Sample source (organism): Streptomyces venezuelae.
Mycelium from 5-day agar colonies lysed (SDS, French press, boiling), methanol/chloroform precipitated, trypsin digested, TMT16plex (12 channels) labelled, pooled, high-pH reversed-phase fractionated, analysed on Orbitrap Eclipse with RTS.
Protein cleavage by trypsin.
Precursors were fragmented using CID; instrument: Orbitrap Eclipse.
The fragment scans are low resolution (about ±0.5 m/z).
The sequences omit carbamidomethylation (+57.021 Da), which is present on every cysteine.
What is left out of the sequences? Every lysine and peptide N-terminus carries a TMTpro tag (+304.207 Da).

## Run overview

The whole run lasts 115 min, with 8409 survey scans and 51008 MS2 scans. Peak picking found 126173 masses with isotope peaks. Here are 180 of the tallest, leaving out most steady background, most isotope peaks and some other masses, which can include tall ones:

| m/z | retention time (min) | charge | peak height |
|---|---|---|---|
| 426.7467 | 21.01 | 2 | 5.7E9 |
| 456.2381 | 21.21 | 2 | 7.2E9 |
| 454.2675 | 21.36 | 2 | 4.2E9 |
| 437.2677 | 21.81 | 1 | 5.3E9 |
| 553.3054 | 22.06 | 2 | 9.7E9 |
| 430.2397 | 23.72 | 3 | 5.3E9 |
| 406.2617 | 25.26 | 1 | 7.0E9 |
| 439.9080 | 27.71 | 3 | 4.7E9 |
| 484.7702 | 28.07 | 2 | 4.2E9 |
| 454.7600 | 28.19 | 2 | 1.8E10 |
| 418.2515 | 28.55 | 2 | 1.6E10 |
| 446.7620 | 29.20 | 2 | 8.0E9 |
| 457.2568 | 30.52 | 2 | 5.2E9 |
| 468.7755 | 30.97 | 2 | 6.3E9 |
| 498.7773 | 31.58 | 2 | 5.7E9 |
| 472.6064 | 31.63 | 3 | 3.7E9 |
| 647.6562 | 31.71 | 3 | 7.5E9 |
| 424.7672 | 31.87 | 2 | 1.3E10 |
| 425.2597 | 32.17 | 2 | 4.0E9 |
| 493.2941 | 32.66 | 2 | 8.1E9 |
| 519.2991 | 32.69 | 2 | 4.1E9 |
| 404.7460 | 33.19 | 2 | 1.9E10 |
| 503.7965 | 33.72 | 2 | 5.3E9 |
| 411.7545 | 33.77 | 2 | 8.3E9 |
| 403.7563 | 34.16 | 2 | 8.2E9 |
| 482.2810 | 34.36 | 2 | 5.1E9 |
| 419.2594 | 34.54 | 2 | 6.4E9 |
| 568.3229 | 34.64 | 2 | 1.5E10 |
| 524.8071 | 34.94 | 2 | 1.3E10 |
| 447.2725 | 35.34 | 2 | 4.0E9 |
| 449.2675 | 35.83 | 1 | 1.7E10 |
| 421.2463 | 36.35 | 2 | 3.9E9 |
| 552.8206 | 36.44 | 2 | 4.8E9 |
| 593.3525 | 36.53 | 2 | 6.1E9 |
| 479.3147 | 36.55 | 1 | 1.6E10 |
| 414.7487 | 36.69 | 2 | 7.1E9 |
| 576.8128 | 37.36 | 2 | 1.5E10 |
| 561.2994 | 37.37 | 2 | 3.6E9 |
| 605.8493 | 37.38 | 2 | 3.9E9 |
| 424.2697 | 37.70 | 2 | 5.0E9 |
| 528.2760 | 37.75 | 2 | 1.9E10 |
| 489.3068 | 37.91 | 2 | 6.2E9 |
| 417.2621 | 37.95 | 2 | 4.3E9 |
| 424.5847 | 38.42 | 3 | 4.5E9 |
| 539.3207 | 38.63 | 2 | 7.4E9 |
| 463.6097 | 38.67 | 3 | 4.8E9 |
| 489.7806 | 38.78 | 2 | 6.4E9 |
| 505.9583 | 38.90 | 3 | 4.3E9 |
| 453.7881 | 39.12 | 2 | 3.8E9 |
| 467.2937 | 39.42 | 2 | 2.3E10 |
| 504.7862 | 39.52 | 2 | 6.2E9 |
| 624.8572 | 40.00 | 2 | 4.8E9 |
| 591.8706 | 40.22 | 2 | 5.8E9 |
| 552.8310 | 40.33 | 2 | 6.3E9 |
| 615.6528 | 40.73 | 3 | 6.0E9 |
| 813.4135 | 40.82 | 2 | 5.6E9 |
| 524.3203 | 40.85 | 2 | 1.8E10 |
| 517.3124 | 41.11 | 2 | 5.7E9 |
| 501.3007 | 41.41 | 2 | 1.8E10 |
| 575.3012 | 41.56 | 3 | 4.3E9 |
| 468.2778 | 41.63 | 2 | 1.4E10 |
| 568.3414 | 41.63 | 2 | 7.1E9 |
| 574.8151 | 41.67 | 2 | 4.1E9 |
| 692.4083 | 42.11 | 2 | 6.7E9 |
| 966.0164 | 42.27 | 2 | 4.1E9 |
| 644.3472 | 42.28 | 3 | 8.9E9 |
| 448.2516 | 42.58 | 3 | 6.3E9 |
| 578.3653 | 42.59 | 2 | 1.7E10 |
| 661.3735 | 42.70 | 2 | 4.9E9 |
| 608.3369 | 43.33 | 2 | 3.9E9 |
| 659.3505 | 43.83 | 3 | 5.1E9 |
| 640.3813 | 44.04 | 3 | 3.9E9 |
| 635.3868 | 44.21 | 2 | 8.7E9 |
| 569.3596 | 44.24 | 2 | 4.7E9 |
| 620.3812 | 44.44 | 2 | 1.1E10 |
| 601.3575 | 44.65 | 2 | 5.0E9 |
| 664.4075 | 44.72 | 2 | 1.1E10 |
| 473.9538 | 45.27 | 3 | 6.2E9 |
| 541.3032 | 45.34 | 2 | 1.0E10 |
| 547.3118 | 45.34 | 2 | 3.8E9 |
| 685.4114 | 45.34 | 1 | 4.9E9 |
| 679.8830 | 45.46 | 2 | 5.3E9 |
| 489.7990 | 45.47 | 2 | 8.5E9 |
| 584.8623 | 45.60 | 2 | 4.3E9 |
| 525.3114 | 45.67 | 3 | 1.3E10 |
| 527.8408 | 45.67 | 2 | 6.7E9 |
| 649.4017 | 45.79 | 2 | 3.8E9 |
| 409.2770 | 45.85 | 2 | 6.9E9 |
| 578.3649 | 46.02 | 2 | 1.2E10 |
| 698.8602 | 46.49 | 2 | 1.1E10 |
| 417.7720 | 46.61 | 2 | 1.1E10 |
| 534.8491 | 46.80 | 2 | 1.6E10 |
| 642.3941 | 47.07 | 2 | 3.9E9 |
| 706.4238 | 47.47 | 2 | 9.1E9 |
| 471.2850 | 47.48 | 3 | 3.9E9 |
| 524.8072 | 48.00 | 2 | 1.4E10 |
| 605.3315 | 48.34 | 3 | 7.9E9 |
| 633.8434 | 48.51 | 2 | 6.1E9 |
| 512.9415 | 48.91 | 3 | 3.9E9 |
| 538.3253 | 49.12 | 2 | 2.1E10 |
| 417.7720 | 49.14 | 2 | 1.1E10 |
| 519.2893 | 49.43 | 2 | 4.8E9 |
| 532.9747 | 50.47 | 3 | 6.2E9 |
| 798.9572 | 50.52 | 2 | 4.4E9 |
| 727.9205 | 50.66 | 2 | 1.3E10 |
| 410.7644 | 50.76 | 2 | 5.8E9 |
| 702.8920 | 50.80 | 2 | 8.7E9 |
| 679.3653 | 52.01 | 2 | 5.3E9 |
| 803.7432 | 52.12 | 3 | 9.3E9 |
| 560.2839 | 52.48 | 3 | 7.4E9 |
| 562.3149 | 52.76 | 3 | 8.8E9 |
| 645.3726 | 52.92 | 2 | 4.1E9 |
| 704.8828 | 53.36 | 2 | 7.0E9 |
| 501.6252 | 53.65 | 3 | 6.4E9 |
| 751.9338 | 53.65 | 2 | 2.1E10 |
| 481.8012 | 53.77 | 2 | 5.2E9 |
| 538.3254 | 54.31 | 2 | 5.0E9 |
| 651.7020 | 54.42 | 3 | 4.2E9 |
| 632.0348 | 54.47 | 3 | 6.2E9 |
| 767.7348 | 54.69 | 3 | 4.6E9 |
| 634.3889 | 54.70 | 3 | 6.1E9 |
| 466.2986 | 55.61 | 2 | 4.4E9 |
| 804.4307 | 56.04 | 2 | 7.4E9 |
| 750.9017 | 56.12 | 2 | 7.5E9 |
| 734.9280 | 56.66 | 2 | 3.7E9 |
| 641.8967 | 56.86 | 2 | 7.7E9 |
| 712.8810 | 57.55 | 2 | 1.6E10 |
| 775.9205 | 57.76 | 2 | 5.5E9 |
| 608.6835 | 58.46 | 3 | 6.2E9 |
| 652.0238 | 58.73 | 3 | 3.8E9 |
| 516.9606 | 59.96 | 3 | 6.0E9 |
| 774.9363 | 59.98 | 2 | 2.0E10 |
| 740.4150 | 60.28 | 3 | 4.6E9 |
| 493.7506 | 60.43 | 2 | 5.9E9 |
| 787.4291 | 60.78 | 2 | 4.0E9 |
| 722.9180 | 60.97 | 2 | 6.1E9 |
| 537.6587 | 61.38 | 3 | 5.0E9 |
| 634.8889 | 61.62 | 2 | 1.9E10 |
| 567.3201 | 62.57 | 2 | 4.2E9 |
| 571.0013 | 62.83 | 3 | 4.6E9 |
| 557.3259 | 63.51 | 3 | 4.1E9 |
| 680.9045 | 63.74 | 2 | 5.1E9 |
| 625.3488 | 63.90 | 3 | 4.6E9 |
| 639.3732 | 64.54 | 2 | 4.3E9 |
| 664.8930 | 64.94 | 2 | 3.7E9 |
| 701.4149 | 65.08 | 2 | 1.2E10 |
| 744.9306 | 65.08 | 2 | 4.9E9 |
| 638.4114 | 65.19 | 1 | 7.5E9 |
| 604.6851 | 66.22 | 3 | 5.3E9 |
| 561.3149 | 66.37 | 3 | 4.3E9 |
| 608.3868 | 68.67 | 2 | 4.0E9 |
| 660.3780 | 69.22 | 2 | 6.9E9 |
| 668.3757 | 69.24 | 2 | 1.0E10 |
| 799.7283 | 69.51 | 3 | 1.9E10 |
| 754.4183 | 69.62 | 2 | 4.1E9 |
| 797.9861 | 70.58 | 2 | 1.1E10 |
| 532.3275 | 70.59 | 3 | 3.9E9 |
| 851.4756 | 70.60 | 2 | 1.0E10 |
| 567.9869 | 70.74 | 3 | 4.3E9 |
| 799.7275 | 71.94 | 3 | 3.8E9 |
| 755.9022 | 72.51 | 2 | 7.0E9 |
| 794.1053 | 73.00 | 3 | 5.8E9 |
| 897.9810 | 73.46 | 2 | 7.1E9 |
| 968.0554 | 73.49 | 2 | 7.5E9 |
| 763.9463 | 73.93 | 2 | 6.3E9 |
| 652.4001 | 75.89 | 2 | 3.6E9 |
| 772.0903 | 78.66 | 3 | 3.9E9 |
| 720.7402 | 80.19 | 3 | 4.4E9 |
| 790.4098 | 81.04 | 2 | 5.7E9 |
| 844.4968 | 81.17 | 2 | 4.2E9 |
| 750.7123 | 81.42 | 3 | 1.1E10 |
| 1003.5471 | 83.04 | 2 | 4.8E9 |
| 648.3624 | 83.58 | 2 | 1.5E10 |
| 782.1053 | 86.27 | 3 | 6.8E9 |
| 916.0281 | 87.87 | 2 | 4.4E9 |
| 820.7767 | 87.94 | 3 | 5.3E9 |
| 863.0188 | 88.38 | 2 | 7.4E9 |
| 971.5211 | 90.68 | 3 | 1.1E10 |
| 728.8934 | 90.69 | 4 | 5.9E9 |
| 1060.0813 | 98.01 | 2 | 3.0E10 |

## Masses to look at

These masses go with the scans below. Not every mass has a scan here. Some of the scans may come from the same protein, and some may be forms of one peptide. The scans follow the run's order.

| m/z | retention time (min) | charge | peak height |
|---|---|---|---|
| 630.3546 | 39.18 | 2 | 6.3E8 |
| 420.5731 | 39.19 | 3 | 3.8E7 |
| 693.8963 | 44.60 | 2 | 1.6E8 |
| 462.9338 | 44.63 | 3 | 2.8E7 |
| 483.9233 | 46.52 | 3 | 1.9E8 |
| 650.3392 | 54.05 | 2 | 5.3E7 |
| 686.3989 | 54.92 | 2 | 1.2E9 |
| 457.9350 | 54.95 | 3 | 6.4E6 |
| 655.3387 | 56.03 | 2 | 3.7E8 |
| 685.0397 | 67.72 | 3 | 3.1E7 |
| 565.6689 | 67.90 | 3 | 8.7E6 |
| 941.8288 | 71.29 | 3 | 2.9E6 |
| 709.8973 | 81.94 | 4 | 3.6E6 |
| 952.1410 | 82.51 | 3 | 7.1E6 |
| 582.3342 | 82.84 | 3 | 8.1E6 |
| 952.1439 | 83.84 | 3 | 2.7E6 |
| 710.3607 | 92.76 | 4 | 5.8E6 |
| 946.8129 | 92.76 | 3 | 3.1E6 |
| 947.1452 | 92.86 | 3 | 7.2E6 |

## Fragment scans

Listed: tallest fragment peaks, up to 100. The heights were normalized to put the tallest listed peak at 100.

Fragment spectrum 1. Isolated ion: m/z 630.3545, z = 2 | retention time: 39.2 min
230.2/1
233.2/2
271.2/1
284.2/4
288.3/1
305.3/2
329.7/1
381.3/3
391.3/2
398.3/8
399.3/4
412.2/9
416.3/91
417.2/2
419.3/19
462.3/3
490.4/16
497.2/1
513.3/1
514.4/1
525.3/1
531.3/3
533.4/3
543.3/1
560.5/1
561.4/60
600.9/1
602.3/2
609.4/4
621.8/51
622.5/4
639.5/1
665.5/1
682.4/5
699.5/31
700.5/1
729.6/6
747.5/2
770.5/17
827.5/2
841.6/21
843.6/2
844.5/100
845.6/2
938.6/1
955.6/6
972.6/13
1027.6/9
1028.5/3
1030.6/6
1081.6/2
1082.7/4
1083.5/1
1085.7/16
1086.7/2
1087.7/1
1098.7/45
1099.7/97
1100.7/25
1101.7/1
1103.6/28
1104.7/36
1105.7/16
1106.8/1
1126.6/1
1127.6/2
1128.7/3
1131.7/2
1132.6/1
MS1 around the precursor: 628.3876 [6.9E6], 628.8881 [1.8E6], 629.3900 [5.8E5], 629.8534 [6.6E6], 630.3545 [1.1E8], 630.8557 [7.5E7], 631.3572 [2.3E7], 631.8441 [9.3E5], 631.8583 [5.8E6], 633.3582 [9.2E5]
Labelled peaks: 288.3 y2, 416.3 y3, 531.3 y4, 699.5 y6, 770.5 y7, 841.6 y8, 419.3 b1, 490.4 b2, 561.4 b3, 729.6 b5, 844.5 b6, 972.6 b7, 1085.7 b8, 398.3 y3-H2O, 682.4 y6-NH3, 412.2 y8-H2O 2+, 955.6 b7-NH3, 391.3 a1, 462.3 a2, 533.4 a3, 621.8 parent-H2O 2+, 417.2 y3 isotope, 700.5 y6 isotope, 845.6 b6 isotope, 1086.7 b8 isotope
Match: NAAPADQIR (confidence 0.99)

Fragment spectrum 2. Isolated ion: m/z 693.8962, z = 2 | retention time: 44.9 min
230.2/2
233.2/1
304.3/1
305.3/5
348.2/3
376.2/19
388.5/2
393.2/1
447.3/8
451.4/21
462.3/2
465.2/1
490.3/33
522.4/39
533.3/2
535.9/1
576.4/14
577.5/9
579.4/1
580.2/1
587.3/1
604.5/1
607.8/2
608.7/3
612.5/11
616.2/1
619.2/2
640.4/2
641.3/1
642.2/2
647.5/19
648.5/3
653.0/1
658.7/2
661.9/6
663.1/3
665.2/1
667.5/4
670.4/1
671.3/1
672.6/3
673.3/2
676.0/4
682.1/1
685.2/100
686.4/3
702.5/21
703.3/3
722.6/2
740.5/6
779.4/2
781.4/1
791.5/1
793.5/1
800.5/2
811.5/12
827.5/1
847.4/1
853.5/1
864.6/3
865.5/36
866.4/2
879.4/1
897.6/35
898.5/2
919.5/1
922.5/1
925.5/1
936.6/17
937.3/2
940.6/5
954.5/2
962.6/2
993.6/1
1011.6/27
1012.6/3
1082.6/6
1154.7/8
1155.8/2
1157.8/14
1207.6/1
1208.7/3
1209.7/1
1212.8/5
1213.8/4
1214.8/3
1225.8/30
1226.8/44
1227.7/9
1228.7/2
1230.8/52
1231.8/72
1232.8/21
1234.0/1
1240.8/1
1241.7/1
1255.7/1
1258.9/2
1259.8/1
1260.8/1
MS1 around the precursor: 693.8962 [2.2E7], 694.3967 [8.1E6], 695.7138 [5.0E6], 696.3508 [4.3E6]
Labelled peaks: 451.4 y1, 522.4 y2, 897.6 y5, 1011.6 y6, 376.2 b1, 490.3 b2, 702.5 b4, 865.5 b5, 936.6 b6, 667.5 y3-H2O, 348.2 a1, 685.2 parent-H2O 2+, 703.3 b4 isotope, 866.4 b5 isotope, 898.5 y5 isotope, 1012.6 y6 isotope
Match: ANPDYAK (confidence 0.99)

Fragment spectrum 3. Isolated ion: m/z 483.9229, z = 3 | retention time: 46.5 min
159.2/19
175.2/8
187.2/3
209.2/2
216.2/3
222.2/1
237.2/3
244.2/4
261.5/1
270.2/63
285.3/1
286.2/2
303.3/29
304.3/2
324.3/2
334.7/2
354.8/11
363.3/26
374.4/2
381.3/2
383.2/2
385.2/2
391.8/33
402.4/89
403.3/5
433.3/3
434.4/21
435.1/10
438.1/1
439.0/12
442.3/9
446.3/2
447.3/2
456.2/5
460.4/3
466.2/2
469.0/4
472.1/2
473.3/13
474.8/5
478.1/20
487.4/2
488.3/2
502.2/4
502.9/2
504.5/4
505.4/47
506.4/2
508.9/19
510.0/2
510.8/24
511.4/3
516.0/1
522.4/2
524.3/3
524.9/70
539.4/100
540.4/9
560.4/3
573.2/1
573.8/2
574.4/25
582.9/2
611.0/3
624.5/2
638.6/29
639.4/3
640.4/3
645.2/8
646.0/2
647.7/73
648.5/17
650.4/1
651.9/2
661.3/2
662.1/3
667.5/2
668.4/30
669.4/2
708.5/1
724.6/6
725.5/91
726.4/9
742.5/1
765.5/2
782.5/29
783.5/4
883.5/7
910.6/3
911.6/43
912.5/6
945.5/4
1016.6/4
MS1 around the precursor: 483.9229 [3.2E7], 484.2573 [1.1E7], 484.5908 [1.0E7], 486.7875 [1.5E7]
Labelled peaks: 175.2 y1, 303.3 y2, 402.4 y3, 539.4 y4, 270.2 y4 2+, 782.5 y6, 391.8 y6 2+, 945.5 y7, 473.3 y7 2+, 1016.6 y8, 508.9 y8 2+, 434.4 b1, 505.4 b2, 668.4 b3, 911.6 b5, 524.9 b6 2+, 574.4 b7 2+, 638.6 b8 2+, 286.2 y2-NH3, 522.4 y4-NH3, 487.4 b2-H2O, 640.4 a3, 363.3 y5 2+ or b4 2+, 725.5 y5 or b4, 478.1 parent-H2O 3+, 159.2 Imm-W, 403.3 y3 isotope, 506.4 b2 isotope, 540.4 y4 isotope, 669.4 b3 isotope, 783.5 y6 isotope, 912.5 b5 isotope
Match: EAYGWHVQR (confidence 0.99)

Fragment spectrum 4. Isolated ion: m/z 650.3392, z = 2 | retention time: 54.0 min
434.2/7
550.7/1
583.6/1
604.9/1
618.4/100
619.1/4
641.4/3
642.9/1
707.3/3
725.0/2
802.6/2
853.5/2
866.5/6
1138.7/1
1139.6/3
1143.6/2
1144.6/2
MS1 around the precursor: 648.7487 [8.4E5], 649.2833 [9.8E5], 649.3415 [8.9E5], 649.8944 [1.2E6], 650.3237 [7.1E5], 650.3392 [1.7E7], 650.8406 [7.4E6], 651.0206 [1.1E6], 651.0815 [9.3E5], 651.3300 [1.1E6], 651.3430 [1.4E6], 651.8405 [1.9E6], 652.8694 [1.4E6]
Labelled peaks: -
Match: unknown

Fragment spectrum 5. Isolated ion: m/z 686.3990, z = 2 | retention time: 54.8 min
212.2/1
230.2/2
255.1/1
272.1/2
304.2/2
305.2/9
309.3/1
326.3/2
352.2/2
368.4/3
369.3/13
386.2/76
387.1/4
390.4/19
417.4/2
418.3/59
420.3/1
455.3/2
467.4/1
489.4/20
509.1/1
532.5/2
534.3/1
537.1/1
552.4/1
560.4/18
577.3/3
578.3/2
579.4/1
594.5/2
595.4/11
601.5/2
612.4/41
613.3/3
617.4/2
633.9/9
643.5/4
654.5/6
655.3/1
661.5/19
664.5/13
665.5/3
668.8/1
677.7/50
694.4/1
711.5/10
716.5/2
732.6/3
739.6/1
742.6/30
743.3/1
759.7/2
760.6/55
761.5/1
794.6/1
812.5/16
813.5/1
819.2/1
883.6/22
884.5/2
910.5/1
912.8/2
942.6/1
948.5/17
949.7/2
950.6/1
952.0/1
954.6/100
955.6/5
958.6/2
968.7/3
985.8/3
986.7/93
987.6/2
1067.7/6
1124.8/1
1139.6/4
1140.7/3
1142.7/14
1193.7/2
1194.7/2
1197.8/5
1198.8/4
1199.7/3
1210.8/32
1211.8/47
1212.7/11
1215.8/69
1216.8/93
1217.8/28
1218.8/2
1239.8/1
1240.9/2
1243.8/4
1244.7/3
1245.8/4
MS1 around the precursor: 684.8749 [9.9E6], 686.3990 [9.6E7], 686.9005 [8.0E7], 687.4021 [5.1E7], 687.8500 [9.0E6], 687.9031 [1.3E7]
Labelled peaks: 386.2 y3, 612.4 y5, 711.5 y6, 812.5 y7, 883.6 y8, 954.6 y9, 418.3 b1, 489.4 b2, 560.4 b3, 661.5 b4, 760.6 b5, 986.7 b7, 1197.8 b9, 369.3 y3-NH3, 595.4 y5-NH3, 643.5 b4-H2O, 742.6 b5-H2O, 968.7 b7-H2O, 390.4 a1, 732.6 a5, 958.6 a7, 677.7 parent-H2O 2+, 387.1 y3 isotope, 613.3 y5 isotope, 761.5 b5 isotope, 813.5 y7 isotope, 884.5 y8 isotope, 955.6 y9 isotope, 987.6 b7 isotope, 1198.8 b9 isotope
Match: IAATVPEPNR (confidence 0.99)

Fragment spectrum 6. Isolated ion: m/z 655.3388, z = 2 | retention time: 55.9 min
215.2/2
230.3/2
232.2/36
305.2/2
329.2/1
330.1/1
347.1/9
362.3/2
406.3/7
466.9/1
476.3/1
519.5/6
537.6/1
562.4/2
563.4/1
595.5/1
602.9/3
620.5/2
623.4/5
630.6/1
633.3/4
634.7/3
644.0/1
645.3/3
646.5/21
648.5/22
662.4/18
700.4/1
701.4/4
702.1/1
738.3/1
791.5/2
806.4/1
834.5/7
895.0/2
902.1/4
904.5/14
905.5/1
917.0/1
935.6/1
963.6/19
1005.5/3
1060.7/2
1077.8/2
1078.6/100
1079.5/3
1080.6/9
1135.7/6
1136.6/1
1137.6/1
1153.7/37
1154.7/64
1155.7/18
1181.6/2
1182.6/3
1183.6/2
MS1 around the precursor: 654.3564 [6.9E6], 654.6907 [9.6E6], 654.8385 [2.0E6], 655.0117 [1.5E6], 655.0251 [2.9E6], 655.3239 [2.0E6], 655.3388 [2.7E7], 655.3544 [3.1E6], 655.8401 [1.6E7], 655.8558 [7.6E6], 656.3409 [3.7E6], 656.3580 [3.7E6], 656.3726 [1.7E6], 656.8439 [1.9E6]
Labelled peaks: 232.2 y2, 347.1 y3, 662.4 y5, 791.5 y6, 904.5 y7, 406.3 b1, 519.5 b2, 648.5 b3, 834.5 b4, 963.6 b5, 1078.6 b6, 1135.7 b7, 645.3 y5-NH3, 1060.7 b6-H2O, 620.5 a3, 646.5 parent-H2O 2+, 905.5 y7 isotope, 1079.5 b6 isotope, 1136.6 b7 isotope
Match: TIEWEDGR (confidence 0.99)

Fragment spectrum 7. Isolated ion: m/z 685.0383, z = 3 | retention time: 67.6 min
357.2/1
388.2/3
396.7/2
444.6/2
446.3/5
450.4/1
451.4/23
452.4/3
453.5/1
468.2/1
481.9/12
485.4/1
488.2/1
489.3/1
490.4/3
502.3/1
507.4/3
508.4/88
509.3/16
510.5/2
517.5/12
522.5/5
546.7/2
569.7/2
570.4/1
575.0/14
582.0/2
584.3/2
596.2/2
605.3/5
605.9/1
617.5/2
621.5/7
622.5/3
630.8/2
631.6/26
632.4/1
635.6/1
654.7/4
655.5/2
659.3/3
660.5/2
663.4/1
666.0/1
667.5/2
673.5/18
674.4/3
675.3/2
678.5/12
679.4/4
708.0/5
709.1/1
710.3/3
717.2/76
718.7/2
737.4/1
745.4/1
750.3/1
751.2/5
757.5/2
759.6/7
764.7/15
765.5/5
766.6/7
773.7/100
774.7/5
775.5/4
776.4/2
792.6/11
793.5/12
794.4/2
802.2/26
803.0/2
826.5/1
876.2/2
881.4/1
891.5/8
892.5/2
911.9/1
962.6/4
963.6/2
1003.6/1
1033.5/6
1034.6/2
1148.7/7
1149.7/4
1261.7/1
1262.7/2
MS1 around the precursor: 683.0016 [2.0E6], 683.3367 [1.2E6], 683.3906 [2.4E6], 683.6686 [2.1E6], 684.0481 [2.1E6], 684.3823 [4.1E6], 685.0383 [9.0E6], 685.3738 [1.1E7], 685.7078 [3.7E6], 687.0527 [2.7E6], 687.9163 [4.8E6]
Labelled peaks: 451.4 y1, 508.4 y2, 621.5 y3, 678.5 y4, 792.6 y5, 582.0 y9 2+, 891.5 b5, 962.6 b6, 481.9 b6 2+, 1033.5 b7, 517.5 b7 2+, 1148.7 b8, 575.0 b8 2+, 717.2 b11 2+, 773.7 b12 2+, 802.2 b13 2+, 490.4 y2-H2O, 708.0 b11-H2O 2+, 764.7 b12-H2O 2+, 631.6 y10 2+ or b9 2+, 452.4 y1 isotope, 509.3 y2 isotope, 622.5 y3 isotope, 892.5 b5 isotope, 963.6 b6 isotope, 1034.6 b7 isotope, 1149.7 b8 isotope
Match: DNEEVAADLNGLGK (confidence 0.99)

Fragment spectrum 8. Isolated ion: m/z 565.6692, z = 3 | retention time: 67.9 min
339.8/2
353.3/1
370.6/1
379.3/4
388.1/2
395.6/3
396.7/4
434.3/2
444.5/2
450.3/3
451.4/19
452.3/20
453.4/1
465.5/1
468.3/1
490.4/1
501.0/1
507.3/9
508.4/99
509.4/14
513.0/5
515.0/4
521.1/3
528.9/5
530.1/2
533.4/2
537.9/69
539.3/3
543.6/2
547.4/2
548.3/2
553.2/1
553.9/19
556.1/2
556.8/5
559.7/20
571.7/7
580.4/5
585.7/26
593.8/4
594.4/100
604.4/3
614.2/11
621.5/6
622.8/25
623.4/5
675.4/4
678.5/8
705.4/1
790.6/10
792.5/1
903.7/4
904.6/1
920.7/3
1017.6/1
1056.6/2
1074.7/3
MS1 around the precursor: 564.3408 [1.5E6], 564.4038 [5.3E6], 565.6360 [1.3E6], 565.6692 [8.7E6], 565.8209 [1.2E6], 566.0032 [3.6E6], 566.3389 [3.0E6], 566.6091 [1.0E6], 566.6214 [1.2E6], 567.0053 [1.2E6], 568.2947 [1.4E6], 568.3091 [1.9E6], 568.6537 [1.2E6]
Relative to scan 7, the neutral mass is about 358.11 Da lighter. Recurring here: scan 7's y1, y2, y3, y4 and y5. Shifted by that mass, divided by the ion's charge: scan 7's b5 to 533.4 (b2 here), b7 to 675.4 (b4 here), b8 to 790.6 (b5 here), b11 2+ to 537.9 (b8 2+ here), b12 2+ to 594.4 (b9 2+ here).
Labelled peaks: 451.4 y1, 508.4 y2, 621.5 y3, 678.5 y4, 792.5 y5, 533.4 b2, 675.4 b4, 790.6 b5, 903.7 b6, 452.3 b6 2+, 1017.6 b7, 1074.7 b8, 537.9 b8 2+, 594.4 b9 2+, 1056.6 b8-H2O, 528.9 b8-H2O 2+, 585.7 b9-H2O 2+, 559.7 parent-H2O 3+, 904.6 b6 isotope
Match: EVAADLNGLGK (confidence 0.99)

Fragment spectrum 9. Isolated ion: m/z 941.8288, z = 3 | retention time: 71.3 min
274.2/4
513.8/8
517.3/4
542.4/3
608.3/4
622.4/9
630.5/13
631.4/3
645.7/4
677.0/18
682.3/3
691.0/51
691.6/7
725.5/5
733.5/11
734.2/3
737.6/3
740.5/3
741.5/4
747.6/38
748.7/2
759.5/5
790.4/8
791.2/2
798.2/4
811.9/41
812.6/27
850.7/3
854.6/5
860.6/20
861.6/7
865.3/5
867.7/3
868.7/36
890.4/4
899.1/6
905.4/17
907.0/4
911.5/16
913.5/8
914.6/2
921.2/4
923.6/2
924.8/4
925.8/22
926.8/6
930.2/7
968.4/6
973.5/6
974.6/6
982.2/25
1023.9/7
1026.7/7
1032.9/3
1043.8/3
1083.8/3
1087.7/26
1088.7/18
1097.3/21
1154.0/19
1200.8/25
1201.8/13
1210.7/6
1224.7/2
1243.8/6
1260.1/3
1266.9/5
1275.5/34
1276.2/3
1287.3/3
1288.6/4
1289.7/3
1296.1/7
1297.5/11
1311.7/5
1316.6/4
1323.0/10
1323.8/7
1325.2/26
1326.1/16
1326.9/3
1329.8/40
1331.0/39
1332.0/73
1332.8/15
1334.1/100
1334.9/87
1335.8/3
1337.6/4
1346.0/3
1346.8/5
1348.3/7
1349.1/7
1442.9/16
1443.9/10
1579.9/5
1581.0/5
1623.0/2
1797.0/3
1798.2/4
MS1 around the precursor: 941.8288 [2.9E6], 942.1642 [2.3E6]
Labelled peaks: 274.2 y2, 517.3 y4, 630.5 y5, 759.5 y6, 860.6 y7, 1087.7 y9, 1200.8 y10, 1329.8 y11, 1442.9 y12, 1579.9 y13, 1797.0 y15, 899.1 y15 2+, 1043.8 y17 2+, 737.6 b1, 1026.7 b3, 513.8 b3 2+, 1083.8 b4, 542.4 b4 2+, 1243.8 b5, 622.4 b5 2+, 691.0 b6 2+, 747.6 b7 2+, 1623.0 b8, 811.9 b8 2+, 868.7 b9 2+, 925.8 b10 2+, 982.2 b11 2+, 1032.9 b12 2+, 1097.3 b13 2+, 1154.0 b14 2+, 1210.7 b15 2+, 1275.5 b16 2+, 741.5 y6-H2O, 1311.7 y11-H2O, 631.4 y5 isotope, 861.6 y7 isotope, 1088.7 y9 isotope, 1201.8 y10 isotope, 1443.9 y12 isotope, 1581.0 y13 isotope, 1798.2 y15 isotope
Match: KCEGCHIELNITELNEVR isolated at M+1 (confidence 0.98)

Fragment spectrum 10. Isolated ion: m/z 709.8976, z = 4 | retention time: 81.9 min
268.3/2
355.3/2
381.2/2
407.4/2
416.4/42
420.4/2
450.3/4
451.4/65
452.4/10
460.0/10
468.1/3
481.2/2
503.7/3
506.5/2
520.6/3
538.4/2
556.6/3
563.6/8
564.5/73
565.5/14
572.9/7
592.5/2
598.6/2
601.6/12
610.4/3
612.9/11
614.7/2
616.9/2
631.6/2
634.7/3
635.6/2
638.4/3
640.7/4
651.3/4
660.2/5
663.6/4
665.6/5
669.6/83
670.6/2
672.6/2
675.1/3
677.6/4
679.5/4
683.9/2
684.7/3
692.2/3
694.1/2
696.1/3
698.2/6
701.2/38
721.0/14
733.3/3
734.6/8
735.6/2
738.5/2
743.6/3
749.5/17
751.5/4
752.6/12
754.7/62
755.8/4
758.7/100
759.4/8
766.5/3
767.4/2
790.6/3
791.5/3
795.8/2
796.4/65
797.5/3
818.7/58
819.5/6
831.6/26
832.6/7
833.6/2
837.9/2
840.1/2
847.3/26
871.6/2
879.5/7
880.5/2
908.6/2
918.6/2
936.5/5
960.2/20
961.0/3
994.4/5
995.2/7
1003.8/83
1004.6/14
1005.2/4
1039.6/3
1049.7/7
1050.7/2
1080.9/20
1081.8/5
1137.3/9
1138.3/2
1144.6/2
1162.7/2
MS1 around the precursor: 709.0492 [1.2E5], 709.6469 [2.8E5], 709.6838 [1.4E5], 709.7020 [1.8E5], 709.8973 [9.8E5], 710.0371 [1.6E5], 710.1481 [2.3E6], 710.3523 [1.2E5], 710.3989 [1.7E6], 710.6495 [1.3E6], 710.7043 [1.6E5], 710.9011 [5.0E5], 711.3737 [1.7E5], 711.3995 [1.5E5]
Labelled peaks: 451.4 y1, 564.5 y2, 677.6 y3, 734.6 y4, 831.6 y5, 416.4 y5 2+, 918.6 y6, 460.0 y6 2+, 601.6 y9 2+, 665.6 y10 2+, 420.4 b1, 612.9 b8 2+, 669.6 b9 2+, 754.7 b11 2+, 818.7 b12 2+, 847.3 b13 2+, 960.2 b15 2+, 1003.8 b16 2+, 1080.9 b18 2+, 1137.3 b19 2+, 452.4 y1 isotope, 565.5 y2 isotope, 735.6 y4 isotope, 832.6 y5 isotope
Match: DDRDAYALLAVQGPESPGILK (confidence 0.50) / DDRDAYALIAVQGPESPGILK (confidence 0.50)
These differ only by I and L, which have the same mass.

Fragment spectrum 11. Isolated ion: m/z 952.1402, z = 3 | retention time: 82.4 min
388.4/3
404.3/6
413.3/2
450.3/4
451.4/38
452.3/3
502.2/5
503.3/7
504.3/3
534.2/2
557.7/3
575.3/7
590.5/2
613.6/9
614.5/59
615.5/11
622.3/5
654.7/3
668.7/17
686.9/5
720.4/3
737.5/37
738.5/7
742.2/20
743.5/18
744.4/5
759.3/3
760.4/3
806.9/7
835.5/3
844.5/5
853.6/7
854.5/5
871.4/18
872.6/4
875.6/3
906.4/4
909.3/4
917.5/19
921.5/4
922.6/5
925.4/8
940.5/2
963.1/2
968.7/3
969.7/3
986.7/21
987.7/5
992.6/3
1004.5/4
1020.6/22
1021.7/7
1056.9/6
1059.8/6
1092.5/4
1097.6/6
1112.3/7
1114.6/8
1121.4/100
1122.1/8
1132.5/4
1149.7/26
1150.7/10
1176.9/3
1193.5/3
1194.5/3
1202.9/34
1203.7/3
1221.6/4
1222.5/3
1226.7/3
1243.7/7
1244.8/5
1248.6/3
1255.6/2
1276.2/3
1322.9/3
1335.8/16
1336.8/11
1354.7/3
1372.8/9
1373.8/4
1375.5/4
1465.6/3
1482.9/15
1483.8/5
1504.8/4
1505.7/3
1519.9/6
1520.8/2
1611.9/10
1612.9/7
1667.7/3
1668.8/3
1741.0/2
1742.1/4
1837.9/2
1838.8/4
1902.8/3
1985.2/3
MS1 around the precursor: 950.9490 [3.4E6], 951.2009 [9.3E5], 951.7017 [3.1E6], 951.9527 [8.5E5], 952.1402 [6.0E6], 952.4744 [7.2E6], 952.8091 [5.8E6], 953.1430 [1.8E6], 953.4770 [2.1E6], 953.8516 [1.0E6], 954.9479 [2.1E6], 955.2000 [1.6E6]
Labelled peaks: 451.4 y1, 614.5 y2, 743.5 y3, 986.7 y5, 1114.6 y6, 1243.7 y7, 622.3 y7 2+, 1372.8 y8, 686.9 y8 2+, 1519.9 y9, 1059.8 y14 2+, 404.3 b1, 503.3 b2, 590.5 b3, 737.5 b4, 921.5 b6, 1020.6 b7, 1149.7 b8, 1335.8 b9, 668.7 b9 2+, 1482.9 b10, 742.2 b10 2+, 1611.9 b11, 1741.0 b12, 1121.4 b16 2+, 1202.9 b17 2+, 968.7 y5-H2O, 1097.6 y6-NH3, 613.6 y7-H2O 2+, 1354.7 y8-H2O, 871.4 b12 2+ or y4, 452.3 y1 isotope, 504.3 b2 isotope, 615.5 y2 isotope, 738.5 b4 isotope, 744.4 y3 isotope, 987.7 y5 isotope, 1021.7 b7 isotope, 1150.7 b8 isotope, 1244.8 y7 isotope, 1336.8 b9 isotope, 1373.8 y8 isotope, 1483.8 b10 isotope, 1520.8 y9 isotope, 1612.9 b11 isotope
Match: VVSM(+15.99)PSVEWFEEQDQEYK (confidence 0.99)

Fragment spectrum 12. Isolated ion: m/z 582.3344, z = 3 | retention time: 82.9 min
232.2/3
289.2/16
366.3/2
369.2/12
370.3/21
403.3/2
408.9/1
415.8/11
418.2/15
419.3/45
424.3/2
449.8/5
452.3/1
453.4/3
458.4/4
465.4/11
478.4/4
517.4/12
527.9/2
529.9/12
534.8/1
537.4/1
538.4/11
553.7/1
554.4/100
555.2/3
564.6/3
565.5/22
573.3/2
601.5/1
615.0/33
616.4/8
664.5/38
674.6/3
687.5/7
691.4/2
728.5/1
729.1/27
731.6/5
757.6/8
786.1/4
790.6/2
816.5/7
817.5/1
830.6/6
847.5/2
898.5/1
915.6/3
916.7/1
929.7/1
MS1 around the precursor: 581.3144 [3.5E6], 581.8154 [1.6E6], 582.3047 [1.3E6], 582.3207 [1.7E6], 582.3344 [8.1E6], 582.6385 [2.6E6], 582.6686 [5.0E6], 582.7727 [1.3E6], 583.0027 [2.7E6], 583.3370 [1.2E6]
Labelled peaks: 232.2 y2, 289.2 y3, 418.2 y4, 517.4 y5, 616.4 y6, 687.5 y7, 816.5 y8, 915.6 y9, 458.4 y9 2+, 674.6 b4, 731.6 b5, 830.6 b6, 415.8 b6 2+, 929.7 b7, 465.4 b7 2+, 529.9 b8 2+, 565.5 b9 2+, 615.0 b10 2+, 664.5 b11 2+, 729.1 b12 2+, 757.6 b13 2+, 786.1 b14 2+, 817.5 y8 isotope, 916.7 y9 isotope
Match: AQGLGVVEAVVEGGR (confidence 0.99)

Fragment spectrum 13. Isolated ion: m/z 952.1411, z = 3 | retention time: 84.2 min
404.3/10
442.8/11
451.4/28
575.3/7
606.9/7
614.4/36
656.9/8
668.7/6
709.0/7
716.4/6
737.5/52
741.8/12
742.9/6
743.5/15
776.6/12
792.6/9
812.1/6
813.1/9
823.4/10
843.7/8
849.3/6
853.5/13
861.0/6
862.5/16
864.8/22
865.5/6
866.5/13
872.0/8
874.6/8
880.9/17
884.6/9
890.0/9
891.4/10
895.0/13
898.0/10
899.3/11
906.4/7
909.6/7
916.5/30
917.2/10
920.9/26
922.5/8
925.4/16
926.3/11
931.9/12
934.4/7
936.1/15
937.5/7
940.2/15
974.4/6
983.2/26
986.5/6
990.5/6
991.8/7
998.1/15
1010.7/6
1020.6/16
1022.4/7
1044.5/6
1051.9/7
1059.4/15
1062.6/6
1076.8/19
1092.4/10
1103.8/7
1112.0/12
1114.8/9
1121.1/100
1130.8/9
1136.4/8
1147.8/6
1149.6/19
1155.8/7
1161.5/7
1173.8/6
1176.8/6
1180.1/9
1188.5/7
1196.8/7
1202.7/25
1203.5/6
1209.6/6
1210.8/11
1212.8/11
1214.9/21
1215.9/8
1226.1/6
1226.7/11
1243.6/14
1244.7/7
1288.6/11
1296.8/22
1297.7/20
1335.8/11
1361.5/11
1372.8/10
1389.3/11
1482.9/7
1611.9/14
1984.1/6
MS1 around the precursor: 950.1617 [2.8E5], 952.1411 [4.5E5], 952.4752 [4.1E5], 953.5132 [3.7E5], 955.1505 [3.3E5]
Same precursor as scan 11, but 2 min later. Recurring here: scan 11's b16 2+, b17 2+, y1, y2, y3, y5, y7 and y14 2+.
Labelled peaks: 451.4 y1, 614.4 y2, 743.5 y3, 986.5 y5, 1243.6 y7, 1059.4 y14 2+, 1176.8 y16 2+, 1226.1 y17 2+, 404.3 b1, 737.5 b4, 1020.6 b7, 1149.6 b8, 1335.8 b9, 1482.9 b10, 741.8 b10 2+, 1611.9 b11, 1121.1 b16 2+, 1202.7 b17 2+, 853.5 y10 2+ or y4-H2O, 1244.7 y7 isotope
Match: VVSM(+15.99)PSVEWFEEQDQEYK (confidence 0.99)

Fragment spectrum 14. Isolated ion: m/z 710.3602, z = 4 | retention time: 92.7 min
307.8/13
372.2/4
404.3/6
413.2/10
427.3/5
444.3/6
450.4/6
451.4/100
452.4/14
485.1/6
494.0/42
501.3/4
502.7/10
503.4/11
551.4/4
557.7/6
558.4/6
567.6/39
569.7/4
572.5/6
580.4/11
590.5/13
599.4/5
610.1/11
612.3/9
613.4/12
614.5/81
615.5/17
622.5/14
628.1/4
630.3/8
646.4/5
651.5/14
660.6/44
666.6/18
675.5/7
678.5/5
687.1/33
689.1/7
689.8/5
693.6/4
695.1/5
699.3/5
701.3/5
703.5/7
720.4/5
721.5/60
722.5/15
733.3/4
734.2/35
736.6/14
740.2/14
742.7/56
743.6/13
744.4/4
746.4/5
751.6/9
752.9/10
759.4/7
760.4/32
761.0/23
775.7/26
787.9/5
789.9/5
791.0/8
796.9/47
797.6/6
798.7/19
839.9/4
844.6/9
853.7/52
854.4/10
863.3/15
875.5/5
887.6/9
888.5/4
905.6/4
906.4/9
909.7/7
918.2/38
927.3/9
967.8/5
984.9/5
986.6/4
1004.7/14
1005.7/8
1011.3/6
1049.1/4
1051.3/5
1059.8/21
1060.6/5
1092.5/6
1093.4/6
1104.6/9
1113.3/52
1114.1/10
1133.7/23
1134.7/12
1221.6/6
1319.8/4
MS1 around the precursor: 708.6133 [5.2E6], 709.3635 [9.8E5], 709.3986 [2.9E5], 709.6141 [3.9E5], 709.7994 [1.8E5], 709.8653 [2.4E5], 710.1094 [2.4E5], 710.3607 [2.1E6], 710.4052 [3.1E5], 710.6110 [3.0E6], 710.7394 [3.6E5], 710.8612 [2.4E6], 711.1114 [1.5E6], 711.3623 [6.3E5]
Relative to scan 11, this peptide measures about 15.99 Da lighter. Recurring here: scan 11's b1, b2, b3, y1, y2, y7 2+, y8 2+ and y14 2+. Shifted by that mass: that scan's b4 to 721.5, b6 to 905.6, b7 to 1004.7, b8 to 1133.7, b9 to 1319.8.
Labelled peaks: 451.4 y1, 614.5 y2, 307.8 y2 2+, 494.0 y5 2+, 622.5 y7 2+, 687.1 y8 2+, 760.4 y9 2+, 853.7 y10 2+, 918.2 y11 2+, 1011.3 y13 2+, 1059.8 y14 2+, 404.3 b1, 503.4 b2, 590.5 b3, 721.5 b4, 905.6 b6, 1004.7 b7, 1133.7 b8, 567.6 b8 2+, 1319.8 b9, 660.6 b9 2+, 734.2 b10 2+, 798.7 b11 2+, 863.3 b12 2+, 927.3 b13 2+, 1113.3 b16 2+, 751.6 y9-H2O 2+, 844.6 y10-H2O 2+, 572.5 b3-H2O, 703.5 b4-H2O, 887.6 b6-H2O, 651.5 b9-H2O 2+, 452.4 y1 isotope, 615.5 y2 isotope, 722.5 b4 isotope, 888.5 b6-H2O isotope, 1005.7 b7 isotope, 1134.7 b8 isotope
Match: VVSMPSVEWFEEQDQEYK (confidence 0.99)

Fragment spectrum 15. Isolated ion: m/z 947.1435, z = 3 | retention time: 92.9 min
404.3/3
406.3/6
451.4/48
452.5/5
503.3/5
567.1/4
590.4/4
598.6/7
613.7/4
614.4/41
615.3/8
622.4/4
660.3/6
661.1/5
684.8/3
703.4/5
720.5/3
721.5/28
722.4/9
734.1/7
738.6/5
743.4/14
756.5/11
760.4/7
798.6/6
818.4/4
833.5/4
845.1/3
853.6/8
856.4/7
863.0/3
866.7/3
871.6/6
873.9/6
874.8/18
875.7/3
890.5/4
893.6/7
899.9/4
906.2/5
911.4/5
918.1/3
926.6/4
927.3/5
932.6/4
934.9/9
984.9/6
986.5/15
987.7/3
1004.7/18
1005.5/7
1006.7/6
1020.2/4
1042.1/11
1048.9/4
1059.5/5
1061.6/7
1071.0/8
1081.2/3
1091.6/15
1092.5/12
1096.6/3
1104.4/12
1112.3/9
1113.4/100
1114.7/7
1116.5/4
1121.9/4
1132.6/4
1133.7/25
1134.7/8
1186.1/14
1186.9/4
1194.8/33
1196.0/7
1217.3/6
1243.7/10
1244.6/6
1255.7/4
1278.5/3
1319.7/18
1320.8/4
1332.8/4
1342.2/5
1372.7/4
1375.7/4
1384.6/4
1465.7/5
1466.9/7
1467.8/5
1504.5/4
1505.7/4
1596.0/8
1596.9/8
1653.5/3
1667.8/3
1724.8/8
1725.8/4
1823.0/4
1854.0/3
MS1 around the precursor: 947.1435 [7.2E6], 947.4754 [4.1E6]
Labelled peaks: 451.4 y1, 614.4 y2, 743.4 y3, 871.6 y4, 986.5 y5, 1114.7 y6, 1243.7 y7, 622.4 y7 2+, 1372.7 y8, 760.4 y9 2+, 1059.5 y14 2+, 404.3 b1, 503.3 b2, 590.4 b3, 721.5 b4, 818.4 b5, 1004.7 b7, 1133.7 b8, 1319.7 b9, 1466.9 b10, 1596.0 b11, 1724.8 b12, 863.0 b12 2+, 1113.4 b16 2+, 1194.8 b17 2+, 1096.6 y6-H2O, 452.5 y1 isotope, 615.3 y2 isotope, 722.4 b4 isotope, 987.7 y5 isotope, 1005.5 b7 isotope, 1134.7 b8 isotope, 1244.6 y7 isotope, 1320.8 b9 isotope, 1467.8 b10 isotope, 1596.9 b11 isotope, 1725.8 b12 isotope
Match: VVSMPSVEWFEEQDQEYK isolated at M+1 (confidence 0.99)

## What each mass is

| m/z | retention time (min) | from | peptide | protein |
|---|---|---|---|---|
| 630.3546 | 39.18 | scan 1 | NAAPADQIR | Uncharacterized protein (A0A5P2B3F0) |
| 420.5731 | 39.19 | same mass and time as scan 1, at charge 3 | NAAPADQIR | Uncharacterized protein (A0A5P2B3F0) |
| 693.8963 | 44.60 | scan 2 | ANPDYAK | Citramalate synthase (A0A5P2AMY8) |
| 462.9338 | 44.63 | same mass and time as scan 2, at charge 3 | ANPDYAK | Citramalate synthase (A0A5P2AMY8) |
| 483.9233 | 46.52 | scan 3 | EAYGWHVQR | Transketolase (A0A5P2DG46) |
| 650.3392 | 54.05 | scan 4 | not assigned | - |
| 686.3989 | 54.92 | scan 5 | IAATVPEPNR | Succinyl-diaminopimelate desuccinylase (A0A5P2AP48) |
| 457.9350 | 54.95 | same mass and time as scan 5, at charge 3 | IAATVPEPNR | Succinyl-diaminopimelate desuccinylase (A0A5P2AP48) |
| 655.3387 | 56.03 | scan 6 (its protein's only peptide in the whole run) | TIEWEDGR | rpmE2 (rests on one peptide) |
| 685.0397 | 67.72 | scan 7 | DNEEVAADLNGLGK | Succinyl-diaminopimelate desuccinylase (A0A5P2AP48) |
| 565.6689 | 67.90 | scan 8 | EVAADLNGLGK | Succinyl-diaminopimelate desuccinylase (A0A5P2AP48) |
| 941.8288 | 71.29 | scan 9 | KCEGCHIELNITELNEVR isolated at M+1 | Uncharacterized protein (A0A5P2B3F0) |
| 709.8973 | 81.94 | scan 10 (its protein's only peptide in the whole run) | DDRDAYALLAVQGPESPGILK (I or L uncertain) | gcvT (rests on one peptide) |
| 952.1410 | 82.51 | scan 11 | VVSM(+15.99)PSVEWFEEQDQEYK | Transketolase (A0A5P2DG46) |
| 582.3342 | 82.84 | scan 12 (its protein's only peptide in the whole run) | AQGLGVVEAVVEGGR | Hydrogenase expression protein (A0A5P2DJL2) (rests on one peptide) |
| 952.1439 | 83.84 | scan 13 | VVSM(+15.99)PSVEWFEEQDQEYK | Transketolase (A0A5P2DG46) |
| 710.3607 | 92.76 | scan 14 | VVSMPSVEWFEEQDQEYK | Transketolase (A0A5P2DG46) |
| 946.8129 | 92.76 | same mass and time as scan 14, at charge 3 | VVSMPSVEWFEEQDQEYK | Transketolase (A0A5P2DG46) |
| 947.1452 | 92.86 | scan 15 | VVSMPSVEWFEEQDQEYK isolated at M+1 | Transketolase (A0A5P2DG46) |

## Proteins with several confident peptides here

- Scans 1 and 9: 2 peptides of Uncharacterized protein (DEJ46_28220, A0A5P2B3F0). These scans cover residues 28-36 and 231-248 of its 273 residues.
- Scans 3, 11, 13, 14 and 15: 2 peptides of Transketolase (DEJ51_07665, A0A5P2DG46). These scans cover residues 221-229 and 607-624 of its 695 residues.
- Scans 5, 7 and 8: 3 peptides of Succinyl-diaminopimelate desuccinylase (DEJ46_13425, A0A5P2AP48). These scans cover residues 115-124 and 132-145 of its 364 residues.